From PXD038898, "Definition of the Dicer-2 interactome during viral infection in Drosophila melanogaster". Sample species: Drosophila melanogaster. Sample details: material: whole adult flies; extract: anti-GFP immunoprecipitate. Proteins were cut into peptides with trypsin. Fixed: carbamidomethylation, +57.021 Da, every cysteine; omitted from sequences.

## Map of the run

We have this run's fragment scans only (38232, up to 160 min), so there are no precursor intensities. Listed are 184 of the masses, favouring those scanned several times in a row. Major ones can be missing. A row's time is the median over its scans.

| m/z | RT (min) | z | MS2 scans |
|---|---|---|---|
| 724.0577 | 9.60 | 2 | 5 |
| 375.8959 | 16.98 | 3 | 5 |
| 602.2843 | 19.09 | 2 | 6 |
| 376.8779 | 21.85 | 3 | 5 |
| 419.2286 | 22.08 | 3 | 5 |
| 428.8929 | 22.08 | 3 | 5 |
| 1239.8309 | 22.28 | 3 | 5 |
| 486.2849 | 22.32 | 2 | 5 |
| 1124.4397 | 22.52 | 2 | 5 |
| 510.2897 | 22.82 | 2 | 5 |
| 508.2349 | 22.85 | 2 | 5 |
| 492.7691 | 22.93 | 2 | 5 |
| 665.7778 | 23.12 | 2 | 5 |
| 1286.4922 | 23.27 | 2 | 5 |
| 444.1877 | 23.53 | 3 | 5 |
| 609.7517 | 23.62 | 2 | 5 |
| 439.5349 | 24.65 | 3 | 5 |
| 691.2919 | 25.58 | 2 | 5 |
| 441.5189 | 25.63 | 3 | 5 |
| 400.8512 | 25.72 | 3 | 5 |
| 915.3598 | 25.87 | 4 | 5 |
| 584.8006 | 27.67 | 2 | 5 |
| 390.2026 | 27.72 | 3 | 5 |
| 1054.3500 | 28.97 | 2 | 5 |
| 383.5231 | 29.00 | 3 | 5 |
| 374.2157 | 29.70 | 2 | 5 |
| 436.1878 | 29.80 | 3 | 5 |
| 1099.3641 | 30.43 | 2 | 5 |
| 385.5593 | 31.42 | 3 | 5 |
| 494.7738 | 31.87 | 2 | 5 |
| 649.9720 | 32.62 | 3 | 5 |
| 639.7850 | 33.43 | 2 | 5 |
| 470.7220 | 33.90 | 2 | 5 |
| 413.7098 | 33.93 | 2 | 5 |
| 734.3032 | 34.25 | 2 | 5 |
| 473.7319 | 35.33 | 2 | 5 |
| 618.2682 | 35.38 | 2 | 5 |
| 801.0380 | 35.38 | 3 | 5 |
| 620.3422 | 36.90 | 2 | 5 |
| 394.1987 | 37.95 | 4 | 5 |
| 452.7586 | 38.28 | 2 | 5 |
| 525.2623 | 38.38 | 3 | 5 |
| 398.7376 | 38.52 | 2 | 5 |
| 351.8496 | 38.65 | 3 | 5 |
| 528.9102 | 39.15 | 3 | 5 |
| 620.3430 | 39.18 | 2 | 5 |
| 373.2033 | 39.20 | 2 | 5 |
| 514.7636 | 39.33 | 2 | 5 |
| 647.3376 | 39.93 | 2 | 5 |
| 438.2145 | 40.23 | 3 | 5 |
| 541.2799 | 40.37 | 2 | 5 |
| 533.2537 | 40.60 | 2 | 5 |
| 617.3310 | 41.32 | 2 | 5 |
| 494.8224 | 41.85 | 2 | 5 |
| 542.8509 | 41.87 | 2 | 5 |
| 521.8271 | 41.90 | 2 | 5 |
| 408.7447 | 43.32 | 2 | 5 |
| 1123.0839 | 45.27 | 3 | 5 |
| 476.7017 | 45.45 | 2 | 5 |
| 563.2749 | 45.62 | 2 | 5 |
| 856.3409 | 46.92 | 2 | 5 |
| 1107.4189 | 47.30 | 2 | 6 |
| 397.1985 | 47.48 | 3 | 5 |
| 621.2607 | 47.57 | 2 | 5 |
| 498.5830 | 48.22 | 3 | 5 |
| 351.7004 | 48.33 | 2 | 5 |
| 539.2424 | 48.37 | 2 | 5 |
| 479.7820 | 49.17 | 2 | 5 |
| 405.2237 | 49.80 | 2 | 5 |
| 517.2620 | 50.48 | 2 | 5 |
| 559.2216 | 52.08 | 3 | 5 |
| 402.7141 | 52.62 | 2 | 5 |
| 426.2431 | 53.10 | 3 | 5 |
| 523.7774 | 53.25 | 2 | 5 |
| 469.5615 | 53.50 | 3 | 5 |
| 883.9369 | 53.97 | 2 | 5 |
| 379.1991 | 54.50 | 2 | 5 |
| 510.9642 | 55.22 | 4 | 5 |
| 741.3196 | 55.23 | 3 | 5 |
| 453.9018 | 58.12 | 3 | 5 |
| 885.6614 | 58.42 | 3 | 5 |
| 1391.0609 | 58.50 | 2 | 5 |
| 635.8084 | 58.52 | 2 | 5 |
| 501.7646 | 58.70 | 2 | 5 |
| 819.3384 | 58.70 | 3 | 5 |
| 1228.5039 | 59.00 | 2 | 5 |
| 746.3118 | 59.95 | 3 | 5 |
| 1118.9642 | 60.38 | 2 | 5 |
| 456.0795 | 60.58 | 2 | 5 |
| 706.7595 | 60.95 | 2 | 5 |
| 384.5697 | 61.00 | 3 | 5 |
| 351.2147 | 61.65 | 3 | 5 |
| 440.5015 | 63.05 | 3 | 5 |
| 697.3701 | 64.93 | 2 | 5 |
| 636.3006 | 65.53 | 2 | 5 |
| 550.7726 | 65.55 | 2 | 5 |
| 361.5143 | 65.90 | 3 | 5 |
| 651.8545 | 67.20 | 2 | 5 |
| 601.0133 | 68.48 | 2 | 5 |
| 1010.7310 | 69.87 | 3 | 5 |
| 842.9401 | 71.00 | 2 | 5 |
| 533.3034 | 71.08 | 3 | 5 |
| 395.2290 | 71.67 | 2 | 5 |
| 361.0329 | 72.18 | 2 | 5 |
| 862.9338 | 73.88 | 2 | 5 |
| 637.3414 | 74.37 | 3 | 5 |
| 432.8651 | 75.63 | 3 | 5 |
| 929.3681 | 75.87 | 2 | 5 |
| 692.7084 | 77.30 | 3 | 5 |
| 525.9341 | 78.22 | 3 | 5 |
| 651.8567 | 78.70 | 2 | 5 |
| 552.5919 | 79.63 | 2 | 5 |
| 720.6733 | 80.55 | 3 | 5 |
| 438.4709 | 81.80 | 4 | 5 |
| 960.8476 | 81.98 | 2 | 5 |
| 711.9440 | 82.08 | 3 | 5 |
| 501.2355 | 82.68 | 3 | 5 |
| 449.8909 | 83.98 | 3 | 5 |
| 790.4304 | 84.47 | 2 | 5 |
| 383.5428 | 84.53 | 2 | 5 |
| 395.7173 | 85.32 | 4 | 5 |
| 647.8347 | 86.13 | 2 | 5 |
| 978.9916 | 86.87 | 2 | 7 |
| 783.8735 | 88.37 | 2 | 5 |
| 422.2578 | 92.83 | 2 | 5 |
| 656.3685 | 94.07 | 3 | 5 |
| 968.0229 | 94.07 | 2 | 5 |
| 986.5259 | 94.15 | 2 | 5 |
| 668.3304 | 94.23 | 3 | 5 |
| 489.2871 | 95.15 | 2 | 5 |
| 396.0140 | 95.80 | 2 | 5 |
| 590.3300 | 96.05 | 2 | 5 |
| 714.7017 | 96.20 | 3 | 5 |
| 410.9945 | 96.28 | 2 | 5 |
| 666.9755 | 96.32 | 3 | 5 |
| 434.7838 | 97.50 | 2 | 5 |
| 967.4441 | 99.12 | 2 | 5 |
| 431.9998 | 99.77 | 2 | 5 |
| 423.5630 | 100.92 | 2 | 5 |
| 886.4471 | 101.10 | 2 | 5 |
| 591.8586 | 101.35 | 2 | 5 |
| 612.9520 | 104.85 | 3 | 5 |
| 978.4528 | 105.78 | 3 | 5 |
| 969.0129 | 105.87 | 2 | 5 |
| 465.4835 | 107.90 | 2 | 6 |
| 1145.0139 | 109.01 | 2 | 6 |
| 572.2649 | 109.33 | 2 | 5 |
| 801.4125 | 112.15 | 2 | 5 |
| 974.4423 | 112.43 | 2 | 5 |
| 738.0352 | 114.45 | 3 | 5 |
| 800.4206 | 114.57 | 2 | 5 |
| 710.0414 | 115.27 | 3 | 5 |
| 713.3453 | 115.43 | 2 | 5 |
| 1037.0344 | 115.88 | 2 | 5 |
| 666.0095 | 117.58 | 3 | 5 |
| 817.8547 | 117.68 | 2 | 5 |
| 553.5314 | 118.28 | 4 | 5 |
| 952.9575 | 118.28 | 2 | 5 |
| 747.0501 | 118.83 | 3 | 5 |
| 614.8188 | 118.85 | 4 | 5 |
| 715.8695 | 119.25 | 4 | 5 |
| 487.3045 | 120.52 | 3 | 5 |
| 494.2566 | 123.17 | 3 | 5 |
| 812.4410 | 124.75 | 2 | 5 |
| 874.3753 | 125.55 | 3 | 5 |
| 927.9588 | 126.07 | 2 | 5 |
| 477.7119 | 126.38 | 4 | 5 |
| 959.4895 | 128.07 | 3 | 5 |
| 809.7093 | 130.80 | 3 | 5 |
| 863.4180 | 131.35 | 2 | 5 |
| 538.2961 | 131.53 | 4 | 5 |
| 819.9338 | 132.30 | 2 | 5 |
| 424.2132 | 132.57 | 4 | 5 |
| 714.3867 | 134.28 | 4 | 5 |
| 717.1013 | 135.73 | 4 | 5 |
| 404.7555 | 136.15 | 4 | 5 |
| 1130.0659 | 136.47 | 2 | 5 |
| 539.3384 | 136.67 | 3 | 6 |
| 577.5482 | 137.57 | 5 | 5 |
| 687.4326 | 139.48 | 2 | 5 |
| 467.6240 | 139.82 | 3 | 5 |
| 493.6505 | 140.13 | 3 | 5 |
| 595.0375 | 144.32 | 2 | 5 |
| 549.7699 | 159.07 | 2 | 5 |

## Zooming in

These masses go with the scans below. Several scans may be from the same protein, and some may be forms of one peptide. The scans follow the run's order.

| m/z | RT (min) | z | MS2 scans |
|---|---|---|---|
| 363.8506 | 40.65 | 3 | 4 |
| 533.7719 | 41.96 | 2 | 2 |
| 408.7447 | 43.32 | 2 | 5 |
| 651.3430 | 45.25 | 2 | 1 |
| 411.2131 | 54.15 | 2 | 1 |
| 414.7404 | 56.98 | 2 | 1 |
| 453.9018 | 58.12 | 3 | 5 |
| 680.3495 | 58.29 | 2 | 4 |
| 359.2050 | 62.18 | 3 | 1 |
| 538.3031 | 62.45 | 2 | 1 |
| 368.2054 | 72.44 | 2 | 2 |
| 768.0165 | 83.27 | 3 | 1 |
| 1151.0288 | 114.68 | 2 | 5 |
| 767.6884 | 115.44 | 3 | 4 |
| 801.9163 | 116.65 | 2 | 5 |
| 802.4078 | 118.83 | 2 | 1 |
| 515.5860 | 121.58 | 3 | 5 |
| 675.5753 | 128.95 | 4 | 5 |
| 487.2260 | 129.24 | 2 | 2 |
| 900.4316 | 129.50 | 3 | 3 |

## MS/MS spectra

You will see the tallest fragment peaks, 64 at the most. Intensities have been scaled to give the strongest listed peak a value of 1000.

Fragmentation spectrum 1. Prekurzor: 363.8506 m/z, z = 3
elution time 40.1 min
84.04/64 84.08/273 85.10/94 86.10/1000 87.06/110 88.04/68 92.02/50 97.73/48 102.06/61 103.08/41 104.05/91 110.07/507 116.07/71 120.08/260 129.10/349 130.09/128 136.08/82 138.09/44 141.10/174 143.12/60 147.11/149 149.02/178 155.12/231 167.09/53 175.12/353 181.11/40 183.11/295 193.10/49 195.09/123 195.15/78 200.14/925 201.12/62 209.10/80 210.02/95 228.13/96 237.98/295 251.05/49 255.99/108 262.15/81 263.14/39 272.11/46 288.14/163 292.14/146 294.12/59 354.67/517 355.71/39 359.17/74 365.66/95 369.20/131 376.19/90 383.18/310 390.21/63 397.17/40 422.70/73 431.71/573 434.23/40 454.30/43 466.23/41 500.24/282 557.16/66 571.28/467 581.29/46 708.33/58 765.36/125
Best hit: NLPGHAMGHR
Confidence: 99%
From: Large ribosomal subunit protein eL33 (RpL35A, Q9VNB9)
Fragment annotation: [(86.10, "imm L/I"), (87.06, "a1"), (104.05, "imm M"), (110.07, "imm H"), (167.09, "GH-CO internal"), (175.12, "y1"), (181.11, "HA-CO internal"), (195.09, "GH internal"), (200.14, "a2"), (209.10, "HA internal"), (228.13, "b2"), (288.14, "y8+++"), (292.14, "PGH internal"), (354.67, "y6++"), (369.20, "y3"), (383.18, "y7++"), (397.17, "GHAM internal"), (431.71, "y8++"), (500.24, "y4"), (571.28, "y5"), (708.33, "y6"), (765.36, "y7")]

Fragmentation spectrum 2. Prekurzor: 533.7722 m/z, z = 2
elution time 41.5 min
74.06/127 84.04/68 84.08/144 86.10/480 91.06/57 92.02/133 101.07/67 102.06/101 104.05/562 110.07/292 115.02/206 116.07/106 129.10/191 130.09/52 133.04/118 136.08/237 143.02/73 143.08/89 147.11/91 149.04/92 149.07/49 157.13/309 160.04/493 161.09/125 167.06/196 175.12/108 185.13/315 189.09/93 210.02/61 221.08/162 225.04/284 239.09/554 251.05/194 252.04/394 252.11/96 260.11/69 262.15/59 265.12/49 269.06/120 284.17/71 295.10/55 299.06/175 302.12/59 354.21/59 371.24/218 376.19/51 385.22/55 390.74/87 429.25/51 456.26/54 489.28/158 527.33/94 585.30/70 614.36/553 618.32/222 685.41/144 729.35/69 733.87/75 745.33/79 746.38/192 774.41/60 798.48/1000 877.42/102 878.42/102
Best hit: unknown
Seems to contain ions of: STMQELNSR (2+, m/z 533.25): y1 175.12, b2 189.09, y2 262.15, y3 376.19, y4 489.28, y5 618.32, y6 746.38, y7 877.42

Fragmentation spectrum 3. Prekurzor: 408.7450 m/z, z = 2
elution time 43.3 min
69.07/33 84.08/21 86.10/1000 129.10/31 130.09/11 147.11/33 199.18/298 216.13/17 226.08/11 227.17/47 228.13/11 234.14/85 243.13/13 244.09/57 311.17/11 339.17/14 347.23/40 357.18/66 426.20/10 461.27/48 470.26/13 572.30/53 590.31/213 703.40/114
Best hit: IIENLSK
Confidence: 99%
From: Karyopherin alpha 3 (Kap-alpha3, O76522)
Fragment annotation: [(84.08, "imm K-NH3"), (86.10, "imm L/I"), (129.10, "y1-H2O"), (130.09, "y1-NH3"), (147.11, "y1"), (199.18, "a2"), (216.13, "y2-H2O"), (226.08, "EN-H2O internal"), (227.17, "b2"), (228.13, "NL internal"), (234.14, "y2"), (243.13, "IE internal"), (244.09, "EN internal"), (339.17, "IEN-H2O internal"), (347.23, "y3"), (357.18, "IEN internal"), (461.27, "y4"), (470.26, "b4"), (572.30, "y5-H2O"), (590.31, "y5"), (703.40, "y6")]

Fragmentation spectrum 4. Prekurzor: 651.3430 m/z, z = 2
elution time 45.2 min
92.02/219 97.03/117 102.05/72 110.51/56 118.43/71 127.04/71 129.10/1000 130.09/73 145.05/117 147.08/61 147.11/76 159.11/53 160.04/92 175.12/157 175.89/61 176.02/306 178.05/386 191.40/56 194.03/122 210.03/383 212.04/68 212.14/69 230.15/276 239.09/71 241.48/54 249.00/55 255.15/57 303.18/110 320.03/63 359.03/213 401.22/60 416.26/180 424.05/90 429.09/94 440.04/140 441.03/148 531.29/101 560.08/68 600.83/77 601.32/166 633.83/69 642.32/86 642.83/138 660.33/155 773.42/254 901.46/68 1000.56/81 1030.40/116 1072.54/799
Best hit: TKGNQLEDIQR
Confidence: 99%
From: IP10012p (CG33109, Q4V3V6)
Fragment annotation: [(102.05, "imm E"), (175.12, "y1"), (212.14, "b2-H2O"), (230.15, "b2"), (303.18, "y2"), (416.26, "y3"), (531.29, "y4"), (600.83, "y10++"), (642.32, "y5-H2O"), (642.83, "prec-NH3++"), (660.33, "y5"), (773.42, "y6"), (901.46, "y7"), (1072.54, "y9")]

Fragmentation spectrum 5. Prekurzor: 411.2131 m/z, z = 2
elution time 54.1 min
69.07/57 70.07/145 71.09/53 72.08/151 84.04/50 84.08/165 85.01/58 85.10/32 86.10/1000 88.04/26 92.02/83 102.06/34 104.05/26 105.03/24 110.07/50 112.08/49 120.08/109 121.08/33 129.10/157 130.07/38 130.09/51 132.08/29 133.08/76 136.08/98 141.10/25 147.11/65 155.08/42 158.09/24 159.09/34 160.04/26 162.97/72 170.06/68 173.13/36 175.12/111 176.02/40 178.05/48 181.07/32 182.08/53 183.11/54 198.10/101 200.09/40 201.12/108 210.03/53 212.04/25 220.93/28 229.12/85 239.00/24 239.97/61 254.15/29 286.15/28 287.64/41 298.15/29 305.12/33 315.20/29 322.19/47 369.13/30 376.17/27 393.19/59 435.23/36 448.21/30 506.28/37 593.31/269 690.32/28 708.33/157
Best hit: IDSLSMR
Confidence: 98%
From: Eukaryotic translation initiation factor 3 subunit E (eIF3e, O77410)
Fragment annotation: [(86.10, "imm L/I"), (88.04, "imm D"), (104.05, "imm M"), (158.09, "y1-NH3"), (175.12, "y1"), (201.12, "a2"), (229.12, "b2"), (376.17, "y3-NH3"), (393.19, "y3"), (506.28, "y4"), (593.31, "y5"), (690.32, "y6-H2O"), (708.33, "y6")]

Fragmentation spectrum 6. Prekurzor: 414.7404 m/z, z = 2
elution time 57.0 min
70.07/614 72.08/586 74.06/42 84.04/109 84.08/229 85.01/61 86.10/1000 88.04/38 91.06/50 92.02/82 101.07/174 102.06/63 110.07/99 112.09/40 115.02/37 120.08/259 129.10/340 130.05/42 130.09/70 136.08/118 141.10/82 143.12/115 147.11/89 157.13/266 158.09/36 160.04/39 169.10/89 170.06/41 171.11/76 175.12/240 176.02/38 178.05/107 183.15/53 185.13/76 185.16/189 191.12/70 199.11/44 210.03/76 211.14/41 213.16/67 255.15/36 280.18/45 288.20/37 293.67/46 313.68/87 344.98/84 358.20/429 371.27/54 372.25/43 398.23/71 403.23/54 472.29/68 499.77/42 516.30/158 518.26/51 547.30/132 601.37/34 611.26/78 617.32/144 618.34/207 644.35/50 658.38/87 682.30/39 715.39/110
Best hit: IPACVLR
Confidence: 98%
From: Accessory gland protein Acp62F (Acp62F, O46202)
Fragment annotation: [(70.07, "imm P"), (72.08, "imm V"), (86.10, "imm L/I"), (112.09, "imm R-NH3"), (141.10, "PA-CO internal"), (158.09, "y1-NH3"), (169.10, "PA internal"), (175.12, "y1"), (183.15, "a2"), (185.16, "VL-CO internal"), (211.14, "b2"), (213.16, "VL internal"), (288.20, "y2"), (358.20, "y6++"), (547.30, "y4"), (618.34, "y5"), (715.39, "y6")]

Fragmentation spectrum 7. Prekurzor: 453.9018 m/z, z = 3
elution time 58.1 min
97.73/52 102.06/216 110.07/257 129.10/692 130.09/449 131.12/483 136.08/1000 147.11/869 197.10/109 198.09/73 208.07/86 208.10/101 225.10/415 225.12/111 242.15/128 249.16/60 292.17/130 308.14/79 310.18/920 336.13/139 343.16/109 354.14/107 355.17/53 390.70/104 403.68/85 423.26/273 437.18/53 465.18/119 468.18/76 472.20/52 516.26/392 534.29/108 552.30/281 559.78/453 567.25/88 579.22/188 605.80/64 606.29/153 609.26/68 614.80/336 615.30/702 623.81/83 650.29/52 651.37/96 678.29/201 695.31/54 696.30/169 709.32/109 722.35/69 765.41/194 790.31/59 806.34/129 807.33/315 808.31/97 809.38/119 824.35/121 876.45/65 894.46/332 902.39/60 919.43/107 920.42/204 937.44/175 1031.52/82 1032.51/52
Best hit: LQSHENVEIYK
Confidence: 99%
From: Karyopherin alpha 3 (Kap-alpha3, O76522)
Fragment annotation: [(102.06, "imm E"), (110.07, "imm H"), (129.10, "y1-H2O"), (130.09, "y1-NH3"), (136.08, "imm Y"), (147.11, "y1"), (197.10, "SH-CO internal"), (225.10, "SH internal"), (225.12, "b2-NH3"), (242.15, "b2"), (292.17, "y2-H2O"), (310.18, "y2"), (336.13, "SHE-H2O internal"), (343.16, "ENV internal"), (354.14, "SHE internal"), (355.17, "b6++"), (423.26, "y3"), (468.18, "SHEN internal"), (472.20, "ENVE internal"), (516.26, "y8++"), (534.29, "y4-H2O"), (552.30, "y4"), (559.78, "y9++"), (614.80, "y10-H2O++"), (615.30, "y10-NH3++"), (623.81, "y10++"), (651.37, "y5"), (709.32, "b6"), (765.41, "y6"), (876.45, "y7-H2O"), (894.46, "y7"), (919.43, "b8-H2O"), (920.42, "b8-NH3"), (937.44, "b8"), (1031.52, "y8"), (1032.51, "b9-H2O")]

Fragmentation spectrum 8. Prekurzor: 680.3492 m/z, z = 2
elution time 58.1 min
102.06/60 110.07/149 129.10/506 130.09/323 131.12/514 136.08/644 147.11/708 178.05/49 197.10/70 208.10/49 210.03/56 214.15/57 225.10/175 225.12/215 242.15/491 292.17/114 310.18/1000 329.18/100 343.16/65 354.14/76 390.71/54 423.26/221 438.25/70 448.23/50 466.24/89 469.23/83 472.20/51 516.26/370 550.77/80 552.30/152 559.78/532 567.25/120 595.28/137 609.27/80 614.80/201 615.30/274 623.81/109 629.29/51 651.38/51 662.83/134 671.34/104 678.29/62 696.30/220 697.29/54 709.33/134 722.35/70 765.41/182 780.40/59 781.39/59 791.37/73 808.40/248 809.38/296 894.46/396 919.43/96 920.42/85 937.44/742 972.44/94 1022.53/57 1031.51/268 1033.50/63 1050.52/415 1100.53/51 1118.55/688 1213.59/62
Same neutral mass as scan 7, at another charge and at about the same time. Recurring here: that scan's y4, y5, y6, y7, y8, y8++, y9++ and y10++.
Best hit: LQSHENVEIYK
Confidence: 99%
From: Karyopherin alpha 3 (Kap-alpha3, O76522)
Fragment annotation: [(102.06, "imm E"), (110.07, "imm H"), (129.10, "y1-H2O"), (130.09, "y1-NH3"), (136.08, "imm Y"), (147.11, "y1"), (197.10, "SH-CO internal"), (214.15, "a2"), (225.10, "SH internal"), (225.12, "b2-NH3"), (242.15, "b2"), (292.17, "y2-H2O"), (310.18, "y2"), (329.18, "b3"), (343.16, "ENV internal"), (354.14, "SHE internal"), (423.26, "y3"), (438.25, "a4"), (448.23, "b4-H2O"), (466.24, "b4"), (469.23, "b8++"), (472.20, "ENVE internal"), (516.26, "y8++"), (550.77, "y9-H2O++"), (552.30, "y4"), (559.78, "y9++"), (595.28, "b5"), (614.80, "y10-H2O++"), (615.30, "y10-NH3++"), (623.81, "y10++"), (651.38, "y5"), (671.34, "prec-H2O++"), (709.33, "b6"), (765.41, "y6"), (780.40, "a7"), (791.37, "b7-NH3"), (808.40, "b7"), (894.46, "y7"), (919.43, "b8-H2O"), (920.42, "b8-NH3"), (937.44, "b8"), (1022.53, "a9"), (1031.51, "y8"), (1033.50, "b9-NH3"), (1050.52, "b9"), (1100.53, "y9-H2O"), (1118.55, "y9"), (1213.59, "b10")]

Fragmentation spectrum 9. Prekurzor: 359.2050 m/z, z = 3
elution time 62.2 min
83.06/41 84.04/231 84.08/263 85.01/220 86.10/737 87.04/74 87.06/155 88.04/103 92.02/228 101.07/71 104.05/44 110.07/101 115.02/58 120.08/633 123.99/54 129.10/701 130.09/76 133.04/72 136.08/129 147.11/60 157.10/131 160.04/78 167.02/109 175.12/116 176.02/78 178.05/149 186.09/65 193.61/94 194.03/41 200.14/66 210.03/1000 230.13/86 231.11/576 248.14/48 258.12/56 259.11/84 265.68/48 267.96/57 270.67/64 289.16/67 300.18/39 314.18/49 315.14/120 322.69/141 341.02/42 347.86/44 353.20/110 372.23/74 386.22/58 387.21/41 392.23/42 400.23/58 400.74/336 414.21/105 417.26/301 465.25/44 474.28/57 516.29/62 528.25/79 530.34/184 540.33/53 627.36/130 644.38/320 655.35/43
Best hit: QFGVNLNRK
Confidence: 99%
From: Small ribosomal subunit protein uS17 (RpS11, Q0E9B6)
Fragment annotation: [(84.04, "imm Q-NH3"), (84.08, "imm K-NH3"), (86.10, "imm L/I"), (87.06, "imm N"), (101.07, "a1"), (120.08, "imm F"), (129.10, "y1-H2O"), (130.09, "y1-NH3"), (147.11, "y1"), (157.10, "GV internal"), (248.14, "a2"), (258.12, "b2-H2O"), (259.11, "b2-NH3"), (265.68, "y4++"), (314.18, "y5-NH3++"), (315.14, "b3-H2O"), (322.69, "y5++"), (353.20, "prec-H2O+++"), (372.23, "y6++"), (392.23, "y7-NH3++"), (400.23, "y3-NH3"), (400.74, "y7++"), (414.21, "b4-H2O"), (417.26, "y3"), (465.25, "b8++"), (474.28, "y8++"), (528.25, "b5-H2O"), (530.34, "y4"), (627.36, "y5-NH3"), (644.38, "y5")]

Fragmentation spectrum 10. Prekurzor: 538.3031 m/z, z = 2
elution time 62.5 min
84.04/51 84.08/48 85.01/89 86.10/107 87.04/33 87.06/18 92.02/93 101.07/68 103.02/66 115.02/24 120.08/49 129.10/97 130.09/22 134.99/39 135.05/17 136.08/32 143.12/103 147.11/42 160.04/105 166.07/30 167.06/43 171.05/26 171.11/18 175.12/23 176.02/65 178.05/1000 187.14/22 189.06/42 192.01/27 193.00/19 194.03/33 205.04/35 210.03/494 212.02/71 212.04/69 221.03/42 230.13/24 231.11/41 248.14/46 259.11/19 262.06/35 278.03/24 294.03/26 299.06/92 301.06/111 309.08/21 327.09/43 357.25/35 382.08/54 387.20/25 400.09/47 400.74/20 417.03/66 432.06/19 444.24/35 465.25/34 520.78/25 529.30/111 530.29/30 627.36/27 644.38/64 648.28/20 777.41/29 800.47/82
The same neutral mass as scan 9, in a different charge state and at about the same time. The peaks in common include that scan's b8++, y1, y5 and y7++.
Best hit: QFGVNLNRK
Confidence: 90%
From: Small ribosomal subunit protein uS17 (RpS11, Q0E9B6)
Fragment annotation: [(84.04, "imm Q-NH3"), (84.08, "imm K-NH3"), (86.10, "imm L/I"), (87.06, "imm N"), (101.07, "a1"), (120.08, "imm F"), (129.10, "y1-H2O"), (130.09, "y1-NH3"), (147.11, "y1"), (248.14, "a2"), (259.11, "b2-NH3"), (400.74, "y7++"), (465.25, "b8++"), (529.30, "prec-H2O++"), (627.36, "y5-NH3"), (644.38, "y5"), (800.47, "y7")]

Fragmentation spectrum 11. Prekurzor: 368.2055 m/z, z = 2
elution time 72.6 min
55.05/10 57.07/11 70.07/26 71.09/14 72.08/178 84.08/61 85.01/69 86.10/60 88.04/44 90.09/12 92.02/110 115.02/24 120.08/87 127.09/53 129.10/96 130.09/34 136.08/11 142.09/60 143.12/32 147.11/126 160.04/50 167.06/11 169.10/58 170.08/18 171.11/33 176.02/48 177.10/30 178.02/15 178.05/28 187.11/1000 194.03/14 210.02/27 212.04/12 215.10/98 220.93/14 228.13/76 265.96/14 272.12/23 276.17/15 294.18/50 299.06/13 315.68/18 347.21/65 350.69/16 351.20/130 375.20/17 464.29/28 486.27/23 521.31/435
Best hit: DVGLGFK
Confidence: 99%
From: Small ribosomal subunit protein uS17 (RpS11, Q0E9B6)
Fragment annotation: [(72.08, "imm V"), (84.08, "imm K-NH3"), (86.10, "imm L/I"), (88.04, "a1"), (120.08, "imm F"), (129.10, "y1-H2O"), (130.09, "y1-NH3"), (143.12, "GL-CO internal"), (147.11, "y1"), (171.11, "GL internal"), (187.11, "a2"), (215.10, "b2"), (228.13, "GLG internal"), (272.12, "b3"), (276.17, "y2-H2O"), (294.18, "y2"), (351.20, "y3"), (375.20, "GLGF internal"), (464.29, "y4"), (521.31, "y5")]

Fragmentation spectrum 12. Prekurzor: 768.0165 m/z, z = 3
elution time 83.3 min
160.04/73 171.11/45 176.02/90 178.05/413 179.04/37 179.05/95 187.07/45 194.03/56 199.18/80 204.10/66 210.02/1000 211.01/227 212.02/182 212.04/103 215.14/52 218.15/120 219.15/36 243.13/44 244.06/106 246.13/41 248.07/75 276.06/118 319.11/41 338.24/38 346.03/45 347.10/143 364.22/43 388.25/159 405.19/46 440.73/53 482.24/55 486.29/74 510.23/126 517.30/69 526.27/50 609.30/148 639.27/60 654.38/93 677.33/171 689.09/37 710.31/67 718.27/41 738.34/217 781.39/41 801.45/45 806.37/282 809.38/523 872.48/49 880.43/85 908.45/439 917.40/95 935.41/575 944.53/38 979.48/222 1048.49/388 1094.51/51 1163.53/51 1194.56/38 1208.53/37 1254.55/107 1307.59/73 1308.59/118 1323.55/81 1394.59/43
Best hit: VADSHVEAVAN(+0.98)CIEECEGLAK
Confidence: 99%
From: Karyopherin alpha 3 (Kap-alpha3, O76522)
Fragment annotation: [(171.11, "b2"), (187.07, "AD internal"), (215.14, "IE-CO internal"), (218.15, "y2"), (219.15, "y2 13C"), (243.13, "IE internal"), (248.07, "N(+0.98)C-CO internal"), (276.06, "N(+0.98)C internal"), (347.10, "AN(+0.98)C internal"), (388.25, "y4"), (405.19, "b8++"), (482.24, "a5"), (510.23, "b5"), (517.30, "y5"), (677.33, "y6"), (738.34, "b7"), (781.39, "a8"), (806.37, "y7"), (809.38, "b8"), (908.45, "b9"), (917.40, "y8-H2O"), (935.41, "y8"), (979.48, "b10"), (1048.49, "y9"), (1094.51, "b11"), (1208.53, "y10"), (1254.55, "b12"), (1323.55, "y11"), (1394.59, "y12")]

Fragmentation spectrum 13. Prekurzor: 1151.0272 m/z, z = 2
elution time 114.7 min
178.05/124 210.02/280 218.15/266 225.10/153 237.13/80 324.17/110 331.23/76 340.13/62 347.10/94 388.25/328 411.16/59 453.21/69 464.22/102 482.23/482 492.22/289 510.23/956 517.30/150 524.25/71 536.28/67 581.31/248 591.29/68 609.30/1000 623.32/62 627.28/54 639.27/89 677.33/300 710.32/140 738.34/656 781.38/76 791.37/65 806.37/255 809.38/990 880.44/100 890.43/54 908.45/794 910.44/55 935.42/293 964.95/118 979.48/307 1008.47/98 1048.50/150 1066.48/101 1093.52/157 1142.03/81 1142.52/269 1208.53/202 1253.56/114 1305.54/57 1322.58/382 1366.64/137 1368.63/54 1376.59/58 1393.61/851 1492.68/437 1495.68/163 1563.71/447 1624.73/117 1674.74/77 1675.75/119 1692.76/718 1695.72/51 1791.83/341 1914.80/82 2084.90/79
Relative to scan 12, this peptide measures about 0.99 Da lighter. Recurring here: scan 12's y2, y4, y5, y6, y7, y8, y9 and y10. Moved by the same mass: that scan's b11 to 1093.52, b12 to 1253.56, y11 to 1322.58, y12 to 1393.61.
Best hit: VADSHVEAVANCIEECEGLAK
Confidence: 99%
From: Karyopherin alpha 3 (Kap-alpha3, O76522)
Fragment annotation: [(218.15, "y2"), (225.10, "SH internal"), (237.13, "HV internal"), (324.17, "SHV internal"), (331.23, "y3"), (340.13, "DSH internal"), (347.10, "CEG internal"), (388.25, "y4"), (411.16, "ADSH internal"), (453.21, "SHVE internal"), (482.23, "a5"), (492.22, "b5-H2O"), (510.23, "b5"), (517.30, "y5"), (581.31, "a6"), (591.29, "b6-H2O"), (609.30, "b6"), (627.28, "b12++"), (677.33, "y6"), (738.34, "b7"), (781.38, "a8"), (791.37, "b8-H2O"), (806.37, "y7"), (809.38, "b8"), (890.43, "b9-H2O"), (908.45, "b9"), (935.42, "y8"), (964.95, "y17++"), (979.48, "b10"), (1008.47, "y18++"), (1048.50, "y9"), (1093.52, "b11"), (1142.03, "prec-H2O++"), (1142.52, "prec-NH3++"), (1208.53, "y10"), (1253.56, "b12"), (1305.54, "y11-NH3"), (1322.58, "y11"), (1366.64, "b13"), (1376.59, "y12-NH3"), (1393.61, "y12"), (1492.68, "y13"), (1495.68, "b14"), (1563.71, "y14"), (1624.73, "b15"), (1674.74, "y15-H2O"), (1675.75, "y15-H2O 13C"), (1692.76, "y15"), (1791.83, "y16")]

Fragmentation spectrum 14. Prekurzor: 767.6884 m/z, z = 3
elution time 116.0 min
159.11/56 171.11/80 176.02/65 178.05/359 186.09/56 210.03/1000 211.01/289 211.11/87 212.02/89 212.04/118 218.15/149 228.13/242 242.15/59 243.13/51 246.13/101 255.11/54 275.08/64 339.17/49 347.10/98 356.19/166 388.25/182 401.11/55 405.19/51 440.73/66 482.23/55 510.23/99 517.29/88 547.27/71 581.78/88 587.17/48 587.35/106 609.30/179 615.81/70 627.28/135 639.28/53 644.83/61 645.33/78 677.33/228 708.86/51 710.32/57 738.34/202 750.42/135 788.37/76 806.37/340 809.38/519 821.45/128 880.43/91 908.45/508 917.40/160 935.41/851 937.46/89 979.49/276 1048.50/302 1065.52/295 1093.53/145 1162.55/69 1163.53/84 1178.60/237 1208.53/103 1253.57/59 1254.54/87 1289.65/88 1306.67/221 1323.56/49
The same neutral mass as scan 13, in a different charge state. The peaks in common include that scan's y2, y4, y5, y6, y7, y8, y9 and y10.
Best hit: VADSHVEAVANCIEECEGLAK
Confidence: 99%
From: Karyopherin alpha 3 (Kap-alpha3, O76522)
Fragment annotation: [(171.11, "b2"), (186.09, "AN internal"), (218.15, "y2"), (242.15, "AVA internal"), (243.13, "IE internal"), (275.08, "NC internal"), (339.17, "y6++"), (347.10, "CEG internal"), (356.19, "AVAN internal"), (388.25, "y4"), (405.19, "b8++"), (510.23, "b5"), (517.29, "y5"), (547.27, "b11++"), (609.30, "b6"), (627.28, "b12++"), (677.33, "y6"), (738.34, "b7"), (788.37, "y7-H2O"), (806.37, "y7"), (809.38, "b8"), (908.45, "b9"), (917.40, "y8-H2O"), (935.41, "y8"), (979.49, "b10"), (1048.50, "y9"), (1093.53, "b11"), (1208.53, "y10"), (1253.57, "b12")]

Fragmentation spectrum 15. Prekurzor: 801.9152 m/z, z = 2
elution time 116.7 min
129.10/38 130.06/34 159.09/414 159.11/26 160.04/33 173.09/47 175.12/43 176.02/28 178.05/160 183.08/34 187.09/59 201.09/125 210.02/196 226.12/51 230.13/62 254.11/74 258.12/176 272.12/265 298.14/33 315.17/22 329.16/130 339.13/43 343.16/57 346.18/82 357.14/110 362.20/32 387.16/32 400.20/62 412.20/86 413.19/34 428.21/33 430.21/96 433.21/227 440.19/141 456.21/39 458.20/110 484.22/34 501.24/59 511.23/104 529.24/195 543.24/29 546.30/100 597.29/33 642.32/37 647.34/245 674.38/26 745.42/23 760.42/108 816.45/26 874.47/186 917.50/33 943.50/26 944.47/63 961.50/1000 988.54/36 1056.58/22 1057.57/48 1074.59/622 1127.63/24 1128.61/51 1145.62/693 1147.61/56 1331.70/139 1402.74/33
Best hit: EAAWAISNLTISGNR
Confidence: 99%
From: Karyopherin alpha 3 (Kap-alpha3, O76522)
Fragment annotation: [(159.09, "imm W"), (173.09, "a2"), (175.12, "y1"), (183.08, "b2-H2O"), (201.09, "b2"), (230.13, "AW-CO internal"), (254.11, "b3-H2O"), (258.12, "AW internal"), (272.12, "b3"), (315.17, "ISN internal"), (329.16, "AAW internal"), (346.18, "y3"), (400.20, "AAWA internal"), (430.21, "a4"), (433.21, "y4"), (440.19, "b4-H2O"), (458.20, "b4"), (501.24, "a5"), (511.23, "b5-H2O"), (529.24, "b5"), (546.30, "y5"), (642.32, "b6"), (647.34, "y6"), (760.42, "y7"), (874.47, "y8"), (943.50, "y9-H2O"), (944.47, "y9-NH3"), (961.50, "y9"), (1056.58, "y10-H2O"), (1057.57, "y10-NH3"), (1074.59, "y10"), (1128.61, "y11-NH3"), (1145.62, "y11"), (1331.70, "y12"), (1402.74, "y13")]

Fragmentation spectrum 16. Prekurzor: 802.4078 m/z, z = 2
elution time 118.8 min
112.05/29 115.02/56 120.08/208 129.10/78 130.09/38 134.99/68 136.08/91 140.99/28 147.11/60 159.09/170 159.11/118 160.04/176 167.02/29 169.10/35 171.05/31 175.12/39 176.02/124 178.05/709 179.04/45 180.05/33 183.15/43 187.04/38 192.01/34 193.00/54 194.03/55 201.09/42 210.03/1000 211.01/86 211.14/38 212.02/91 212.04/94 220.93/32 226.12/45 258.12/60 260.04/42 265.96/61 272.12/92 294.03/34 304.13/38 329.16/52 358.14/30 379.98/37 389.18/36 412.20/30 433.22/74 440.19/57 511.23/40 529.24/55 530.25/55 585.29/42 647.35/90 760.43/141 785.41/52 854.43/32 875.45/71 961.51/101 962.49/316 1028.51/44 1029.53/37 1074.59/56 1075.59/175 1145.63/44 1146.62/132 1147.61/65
Against scan 15, the neutral mass is about 0.99 Da heavier. Recurring here: scan 15's b2, b3, b5, y1, y4, y6 and y7. Moved by the same mass: scan 15's y8 to 875.45, y9 to 962.49, y10 to 1075.59, y11 to 1146.62.
Best hit: EAAWAISN(+0.98)LTISGNR
Confidence: 99%
From: Karyopherin alpha 3 (Kap-alpha3, O76522)
Fragment annotation: [(159.09, "imm W"), (175.12, "y1"), (201.09, "b2"), (272.12, "b3"), (329.16, "y3-NH3"), (433.22, "y4"), (440.19, "b4-H2O"), (511.23, "b5-H2O"), (529.24, "b5"), (647.35, "y6"), (760.43, "y7"), (875.45, "y8"), (962.49, "y9"), (1075.59, "y10"), (1146.62, "y11")]

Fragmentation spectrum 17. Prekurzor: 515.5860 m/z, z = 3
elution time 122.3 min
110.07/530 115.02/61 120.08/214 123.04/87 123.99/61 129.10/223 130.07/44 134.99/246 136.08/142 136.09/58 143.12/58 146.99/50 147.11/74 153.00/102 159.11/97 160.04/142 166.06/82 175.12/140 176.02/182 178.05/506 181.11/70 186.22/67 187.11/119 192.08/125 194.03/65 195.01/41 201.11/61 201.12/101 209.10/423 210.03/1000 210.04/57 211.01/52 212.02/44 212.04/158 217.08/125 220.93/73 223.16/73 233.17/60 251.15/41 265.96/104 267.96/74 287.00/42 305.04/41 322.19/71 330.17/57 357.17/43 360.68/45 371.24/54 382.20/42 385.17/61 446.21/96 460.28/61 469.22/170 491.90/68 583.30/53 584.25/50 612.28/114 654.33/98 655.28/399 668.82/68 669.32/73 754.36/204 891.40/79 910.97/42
Best hit: AHIFGQHVADYMR
Confidence: 99%
From: Large ribosomal subunit protein uL18 (RpL5, Q9W5R8)
Fragment annotation: [(110.07, "imm H"), (120.08, "imm F"), (136.08, "imm Y"), (175.12, "y1"), (181.11, "a2"), (209.10, "b2"), (322.19, "b3"), (446.21, "y7++"), (469.22, "y3"), (491.90, "y12+++"), (584.25, "y4"), (612.28, "y10++"), (654.33, "b6"), (655.28, "y5"), (668.82, "y11++"), (669.32, "y11++ 13C"), (754.36, "y6"), (891.40, "y7")]

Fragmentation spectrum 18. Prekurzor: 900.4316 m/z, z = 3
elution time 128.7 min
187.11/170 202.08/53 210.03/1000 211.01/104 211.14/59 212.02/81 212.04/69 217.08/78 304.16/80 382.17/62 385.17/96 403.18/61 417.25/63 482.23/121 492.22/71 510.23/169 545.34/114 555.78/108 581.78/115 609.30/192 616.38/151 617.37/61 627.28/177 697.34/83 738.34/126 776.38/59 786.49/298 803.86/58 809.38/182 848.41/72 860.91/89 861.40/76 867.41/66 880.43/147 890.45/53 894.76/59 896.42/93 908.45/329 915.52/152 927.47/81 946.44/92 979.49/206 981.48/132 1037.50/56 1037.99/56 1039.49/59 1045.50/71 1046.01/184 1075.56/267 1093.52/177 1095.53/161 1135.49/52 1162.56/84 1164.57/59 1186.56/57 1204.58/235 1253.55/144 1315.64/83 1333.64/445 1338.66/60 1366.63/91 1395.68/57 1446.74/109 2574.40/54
Against scan 14, the neutral mass is about 398.23 Da heavier. Recurring here: that scan's b6, b7, b8, b9, b10, b11, b12 and b12++. Shifted by that mass: that scan's y2 to 616.38 (y5 here), y4 to 786.49 (y7 here), y5 to 915.52 (y8 here), y6 to 1075.56 (y9 here), y7 to 1204.58 (y10 here).
Best hit: VADSHVEAVANCIEECEGLAKIER
Confidence: 99%
From: Karyopherin alpha 3 (Kap-alpha3, O76522)
Fragment annotation: [(304.16, "y2"), (417.25, "y3"), (482.23, "a5"), (492.22, "b5-H2O"), (510.23, "b5"), (545.34, "y4"), (609.30, "b6"), (616.38, "y5"), (627.28, "b12++"), (738.34, "b7"), (786.49, "y7"), (803.86, "b15-H2O++"), (809.38, "b8"), (860.91, "y14++"), (867.41, "y23+++"), (890.45, "b9-H2O"), (894.76, "prec-NH3+++"), (896.42, "y15++"), (908.45, "b9"), (915.52, "y8"), (979.49, "b10"), (981.48, "y17++"), (1037.50, "y18-NH3++"), (1046.01, "y18++"), (1075.56, "y9"), (1093.52, "b11"), (1095.53, "y19++"), (1204.58, "y10"), (1253.55, "b12"), (1315.64, "y11-H2O"), (1333.64, "y11"), (1366.63, "b13"), (1446.74, "y12")]

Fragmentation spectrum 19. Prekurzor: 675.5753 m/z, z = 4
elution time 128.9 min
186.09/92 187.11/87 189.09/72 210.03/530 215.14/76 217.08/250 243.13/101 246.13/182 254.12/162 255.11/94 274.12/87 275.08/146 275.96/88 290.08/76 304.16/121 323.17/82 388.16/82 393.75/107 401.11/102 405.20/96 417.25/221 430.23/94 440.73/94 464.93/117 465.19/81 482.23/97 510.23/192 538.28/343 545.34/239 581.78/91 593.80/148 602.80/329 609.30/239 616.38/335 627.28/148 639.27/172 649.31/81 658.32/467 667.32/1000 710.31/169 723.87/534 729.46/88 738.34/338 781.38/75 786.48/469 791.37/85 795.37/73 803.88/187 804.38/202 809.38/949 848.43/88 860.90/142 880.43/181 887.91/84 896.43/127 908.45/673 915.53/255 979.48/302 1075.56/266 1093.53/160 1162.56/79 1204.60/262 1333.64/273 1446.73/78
The same neutral mass as scan 18, at another charge and at about the same time. Recurring here: that scan's y7, y8, y9, y10, y11, y12, y14++ and y15++.
Best hit: VADSHVEAVANCIEECEGLAKIER
Confidence: 99%
From: Karyopherin alpha 3 (Kap-alpha3, O76522)
Fragment annotation: [(186.09, "AN internal"), (215.14, "IE-CO internal"), (243.13, "IE internal"), (246.13, "CI-CO internal"), (274.12, "CI internal"), (275.08, "NC internal"), (290.08, "EC internal"), (304.16, "y2"), (388.16, "NCI internal"), (393.75, "y7++"), (405.20, "b8++"), (417.25, "y3"), (482.23, "a5"), (510.23, "b5"), (538.28, "y9++"), (545.34, "y4"), (593.80, "y10-H2O++"), (602.80, "y10++"), (609.30, "b6"), (616.38, "y5"), (627.28, "b12++"), (658.32, "y11-H2O++"), (667.32, "y11++"), (723.87, "y12++"), (729.46, "y6"), (738.34, "b7"), (781.38, "a8"), (786.48, "y7"), (791.37, "b8-H2O"), (795.37, "y13-NH3++"), (803.88, "y13++"), (804.38, "y13++ 13C"), (809.38, "b8"), (860.90, "y14++"), (887.91, "y15-NH3++"), (896.43, "y15++"), (908.45, "b9"), (915.53, "y8"), (979.48, "b10"), (1075.56, "y9"), (1093.53, "b11"), (1204.60, "y10"), (1333.64, "y11"), (1446.73, "y12")]

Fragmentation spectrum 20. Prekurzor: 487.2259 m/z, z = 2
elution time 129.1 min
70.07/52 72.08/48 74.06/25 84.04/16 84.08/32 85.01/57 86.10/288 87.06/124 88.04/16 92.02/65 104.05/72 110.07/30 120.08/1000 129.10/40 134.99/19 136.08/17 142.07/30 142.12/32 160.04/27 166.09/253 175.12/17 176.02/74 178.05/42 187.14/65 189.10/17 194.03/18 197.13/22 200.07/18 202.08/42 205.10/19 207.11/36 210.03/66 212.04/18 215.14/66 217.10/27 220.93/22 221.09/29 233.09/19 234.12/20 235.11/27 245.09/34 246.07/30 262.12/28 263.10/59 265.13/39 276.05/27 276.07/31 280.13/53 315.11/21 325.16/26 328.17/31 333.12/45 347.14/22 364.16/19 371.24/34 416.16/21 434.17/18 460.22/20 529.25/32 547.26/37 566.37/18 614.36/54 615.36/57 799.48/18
Best hit: LTMNSFNF
Confidence: 98%
From: Karyopherin alpha 3 (Kap-alpha3, O76522)
Fragment annotation: [(74.06, "imm T"), (86.10, "imm L/I"), (87.06, "imm N"), (104.05, "imm M"), (120.08, "imm F"), (166.09, "y1"), (187.14, "a2"), (197.13, "b2-H2O"), (202.08, "NS internal"), (205.10, "TM-CO internal"), (207.11, "SF-CO internal"), (215.14, "b2"), (217.10, "SF-H2O internal"), (233.09, "TM internal"), (235.11, "SF internal"), (262.12, "y2-H2O"), (263.10, "y2-NH3"), (280.13, "y2"), (315.11, "MNS-H2O internal"), (328.17, "b3-H2O"), (333.12, "MNS internal"), (347.14, "TMN internal"), (460.22, "b4"), (529.25, "b5-H2O"), (547.26, "b5")]

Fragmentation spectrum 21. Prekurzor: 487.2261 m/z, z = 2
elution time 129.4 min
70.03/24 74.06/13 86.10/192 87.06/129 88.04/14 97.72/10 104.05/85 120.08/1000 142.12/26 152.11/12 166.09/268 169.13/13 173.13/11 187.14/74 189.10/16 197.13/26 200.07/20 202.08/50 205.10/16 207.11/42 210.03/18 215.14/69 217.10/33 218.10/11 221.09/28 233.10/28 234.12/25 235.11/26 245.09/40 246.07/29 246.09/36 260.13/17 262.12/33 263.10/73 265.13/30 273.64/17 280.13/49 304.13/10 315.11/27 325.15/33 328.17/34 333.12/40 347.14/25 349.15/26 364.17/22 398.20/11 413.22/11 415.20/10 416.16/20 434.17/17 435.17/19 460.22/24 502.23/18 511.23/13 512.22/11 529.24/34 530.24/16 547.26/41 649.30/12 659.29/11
The same precursor as scan 20 and at about the same time. Recurring here: that scan's b2, b4, b5, y1 and y2.
Best hit: LTMNSFNF
Confidence: 95%
From: Karyopherin alpha 3 (Kap-alpha3, O76522)
Fragment annotation: [(74.06, "imm T"), (86.10, "imm L/I"), (87.06, "imm N"), (104.05, "imm M"), (120.08, "imm F"), (166.09, "y1"), (187.14, "a2"), (197.13, "b2-H2O"), (202.08, "NS internal"), (205.10, "TM-CO internal"), (207.11, "SF-CO internal"), (215.14, "b2"), (217.10, "SF-H2O internal"), (218.10, "MN-CO internal"), (233.10, "TM internal"), (235.11, "SF internal"), (246.09, "MN internal"), (262.12, "y2-H2O"), (263.10, "y2-NH3"), (280.13, "y2"), (315.11, "MNS-H2O internal"), (328.17, "b3-H2O"), (333.12, "MNS internal"), (347.14, "TMN internal"), (349.15, "NSF internal"), (434.17, "TMNS internal"), (460.22, "b4"), (529.24, "b5-H2O"), (547.26, "b5")]

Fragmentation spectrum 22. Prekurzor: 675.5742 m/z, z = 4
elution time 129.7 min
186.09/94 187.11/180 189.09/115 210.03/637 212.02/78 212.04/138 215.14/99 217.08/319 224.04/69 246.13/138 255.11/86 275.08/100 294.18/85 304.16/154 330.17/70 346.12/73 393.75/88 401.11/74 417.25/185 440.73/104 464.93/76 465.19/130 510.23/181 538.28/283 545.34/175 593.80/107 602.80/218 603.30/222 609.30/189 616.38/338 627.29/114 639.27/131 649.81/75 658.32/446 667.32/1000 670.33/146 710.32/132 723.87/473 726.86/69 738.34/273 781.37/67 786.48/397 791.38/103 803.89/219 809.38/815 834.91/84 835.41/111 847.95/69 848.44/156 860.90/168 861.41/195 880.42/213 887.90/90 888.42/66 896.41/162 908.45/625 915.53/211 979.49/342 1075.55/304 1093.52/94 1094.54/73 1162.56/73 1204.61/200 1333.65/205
The same precursor as scan 19. The peaks in common include that scan's y10, y10++, y11, y11++, y12++, y13++, y14++ and y15++.
Best hit: VADSHVEAVANCIEECEGLAKIER
Confidence: 99%
From: Karyopherin alpha 3 (Kap-alpha3, O76522)
Fragment annotation: [(186.09, "AN internal"), (275.08, "NC internal"), (304.16, "y2"), (346.12, "ANC internal"), (393.75, "y7++"), (417.25, "y3"), (510.23, "b5"), (538.28, "y9++"), (545.34, "y4"), (593.80, "y10-H2O++"), (602.80, "y10++"), (603.30, "y10++ 13C"), (609.30, "b6"), (616.38, "y5"), (627.29, "b12++"), (658.32, "y11-H2O++"), (667.32, "y11++"), (723.87, "y12++"), (738.34, "b7"), (786.48, "y7"), (791.38, "b8-H2O"), (803.89, "y13++"), (809.38, "b8"), (860.90, "y14++"), (861.41, "y14++ 13C"), (887.90, "y15-NH3++"), (896.41, "y15++"), (908.45, "b9"), (915.53, "y8"), (979.49, "b10"), (1075.55, "y9"), (1093.52, "b11"), (1204.61, "y10"), (1333.65, "y11")]

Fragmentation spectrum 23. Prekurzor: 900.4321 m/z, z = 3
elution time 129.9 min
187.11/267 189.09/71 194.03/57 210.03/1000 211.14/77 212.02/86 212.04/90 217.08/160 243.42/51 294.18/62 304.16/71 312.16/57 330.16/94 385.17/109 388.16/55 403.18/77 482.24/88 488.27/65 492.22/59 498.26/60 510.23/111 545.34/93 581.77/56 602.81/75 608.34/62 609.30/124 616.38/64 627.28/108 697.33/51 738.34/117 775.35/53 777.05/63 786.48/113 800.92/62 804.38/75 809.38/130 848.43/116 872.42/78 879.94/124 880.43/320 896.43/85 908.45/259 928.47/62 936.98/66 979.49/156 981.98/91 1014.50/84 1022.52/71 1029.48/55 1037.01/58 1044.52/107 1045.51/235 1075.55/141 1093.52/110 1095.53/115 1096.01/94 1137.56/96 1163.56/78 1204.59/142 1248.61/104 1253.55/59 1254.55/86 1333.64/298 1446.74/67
The same precursor as scan 18. Recurring here: that scan's y5, y7, y9, y10, y11, y12, y15++ and y19++.
Best hit: VADSHVEAVANCIEECEGLAKIER
Confidence: 99%
From: Karyopherin alpha 3 (Kap-alpha3, O76522)
Fragment annotation: [(304.16, "y2"), (388.16, "NCI internal"), (482.24, "a5"), (492.22, "b5-H2O"), (510.23, "b5"), (545.34, "y4"), (602.81, "y10++"), (609.30, "b6"), (616.38, "y5"), (627.28, "b12++"), (738.34, "b7"), (786.48, "y7"), (809.38, "b8"), (896.43, "y15++"), (908.45, "b9"), (979.49, "b10"), (1037.01, "y18-H2O++"), (1075.55, "y9"), (1093.52, "b11"), (1095.53, "y19++"), (1204.59, "y10"), (1253.55, "b12"), (1254.55, "b23-NH3++"), (1333.64, "y11"), (1446.74, "y12")]

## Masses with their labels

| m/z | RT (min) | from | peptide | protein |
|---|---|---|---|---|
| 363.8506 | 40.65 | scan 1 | NLPGHAMGHR | RpL35A |
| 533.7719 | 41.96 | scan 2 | not assigned | - |
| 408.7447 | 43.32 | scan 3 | IIENLSK | Kap-alpha3 |
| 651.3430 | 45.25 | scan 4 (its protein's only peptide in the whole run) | TKGNQLEDIQR | IP10012p (Q4V3V6) (rests on one peptide) |
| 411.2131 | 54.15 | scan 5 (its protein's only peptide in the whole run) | IDSLSMR | eIF3e (rests on one peptide) |
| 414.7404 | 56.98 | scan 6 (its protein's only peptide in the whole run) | IPACVLR | Acp62F (rests on one peptide) |
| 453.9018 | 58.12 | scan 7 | LQSHENVEIYK | Kap-alpha3 |
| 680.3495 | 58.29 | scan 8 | LQSHENVEIYK | Kap-alpha3 |
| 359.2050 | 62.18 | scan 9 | QFGVNLNRK | RpS11 |
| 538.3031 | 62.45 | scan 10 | QFGVNLNRK | RpS11 |
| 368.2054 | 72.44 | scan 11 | DVGLGFK | RpS11 |
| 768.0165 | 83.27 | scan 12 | VADSHVEAVAN(+0.98)CIEECEGLAK | Kap-alpha3 |
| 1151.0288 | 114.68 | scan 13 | VADSHVEAVANCIEECEGLAK | Kap-alpha3 |
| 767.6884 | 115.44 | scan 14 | VADSHVEAVANCIEECEGLAK | Kap-alpha3 |
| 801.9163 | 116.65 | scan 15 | EAAWAISNLTISGNR | Kap-alpha3 |
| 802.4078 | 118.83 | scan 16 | EAAWAISN(+0.98)LTISGNR | Kap-alpha3 |
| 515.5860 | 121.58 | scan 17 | AHIFGQHVADYMR | RpL5 |
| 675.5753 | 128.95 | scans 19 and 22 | VADSHVEAVANCIEECEGLAKIER | Kap-alpha3 |
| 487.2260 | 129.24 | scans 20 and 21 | LTMNSFNF | Kap-alpha3 |
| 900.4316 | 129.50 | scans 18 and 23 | VADSHVEAVANCIEECEGLAKIER | Kap-alpha3 |

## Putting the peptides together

- Scans 3, 7, 8, 12, 13, 14, 15, 16, 18, 19, 20, 21, 22 and 23: 6 peptides of Karyopherin alpha 3 (Kap-alpha3, O76522). These scans cover residues 368-374, 382-396, 436-470 and 507-514 of its 514 residues.
- Scans 9, 10 and 11: 2 peptides of Small ribosomal subunit protein uS17 (RpS11, Q0E9B6). These scans cover residues 12-20 and 36-42 of its 155 residues.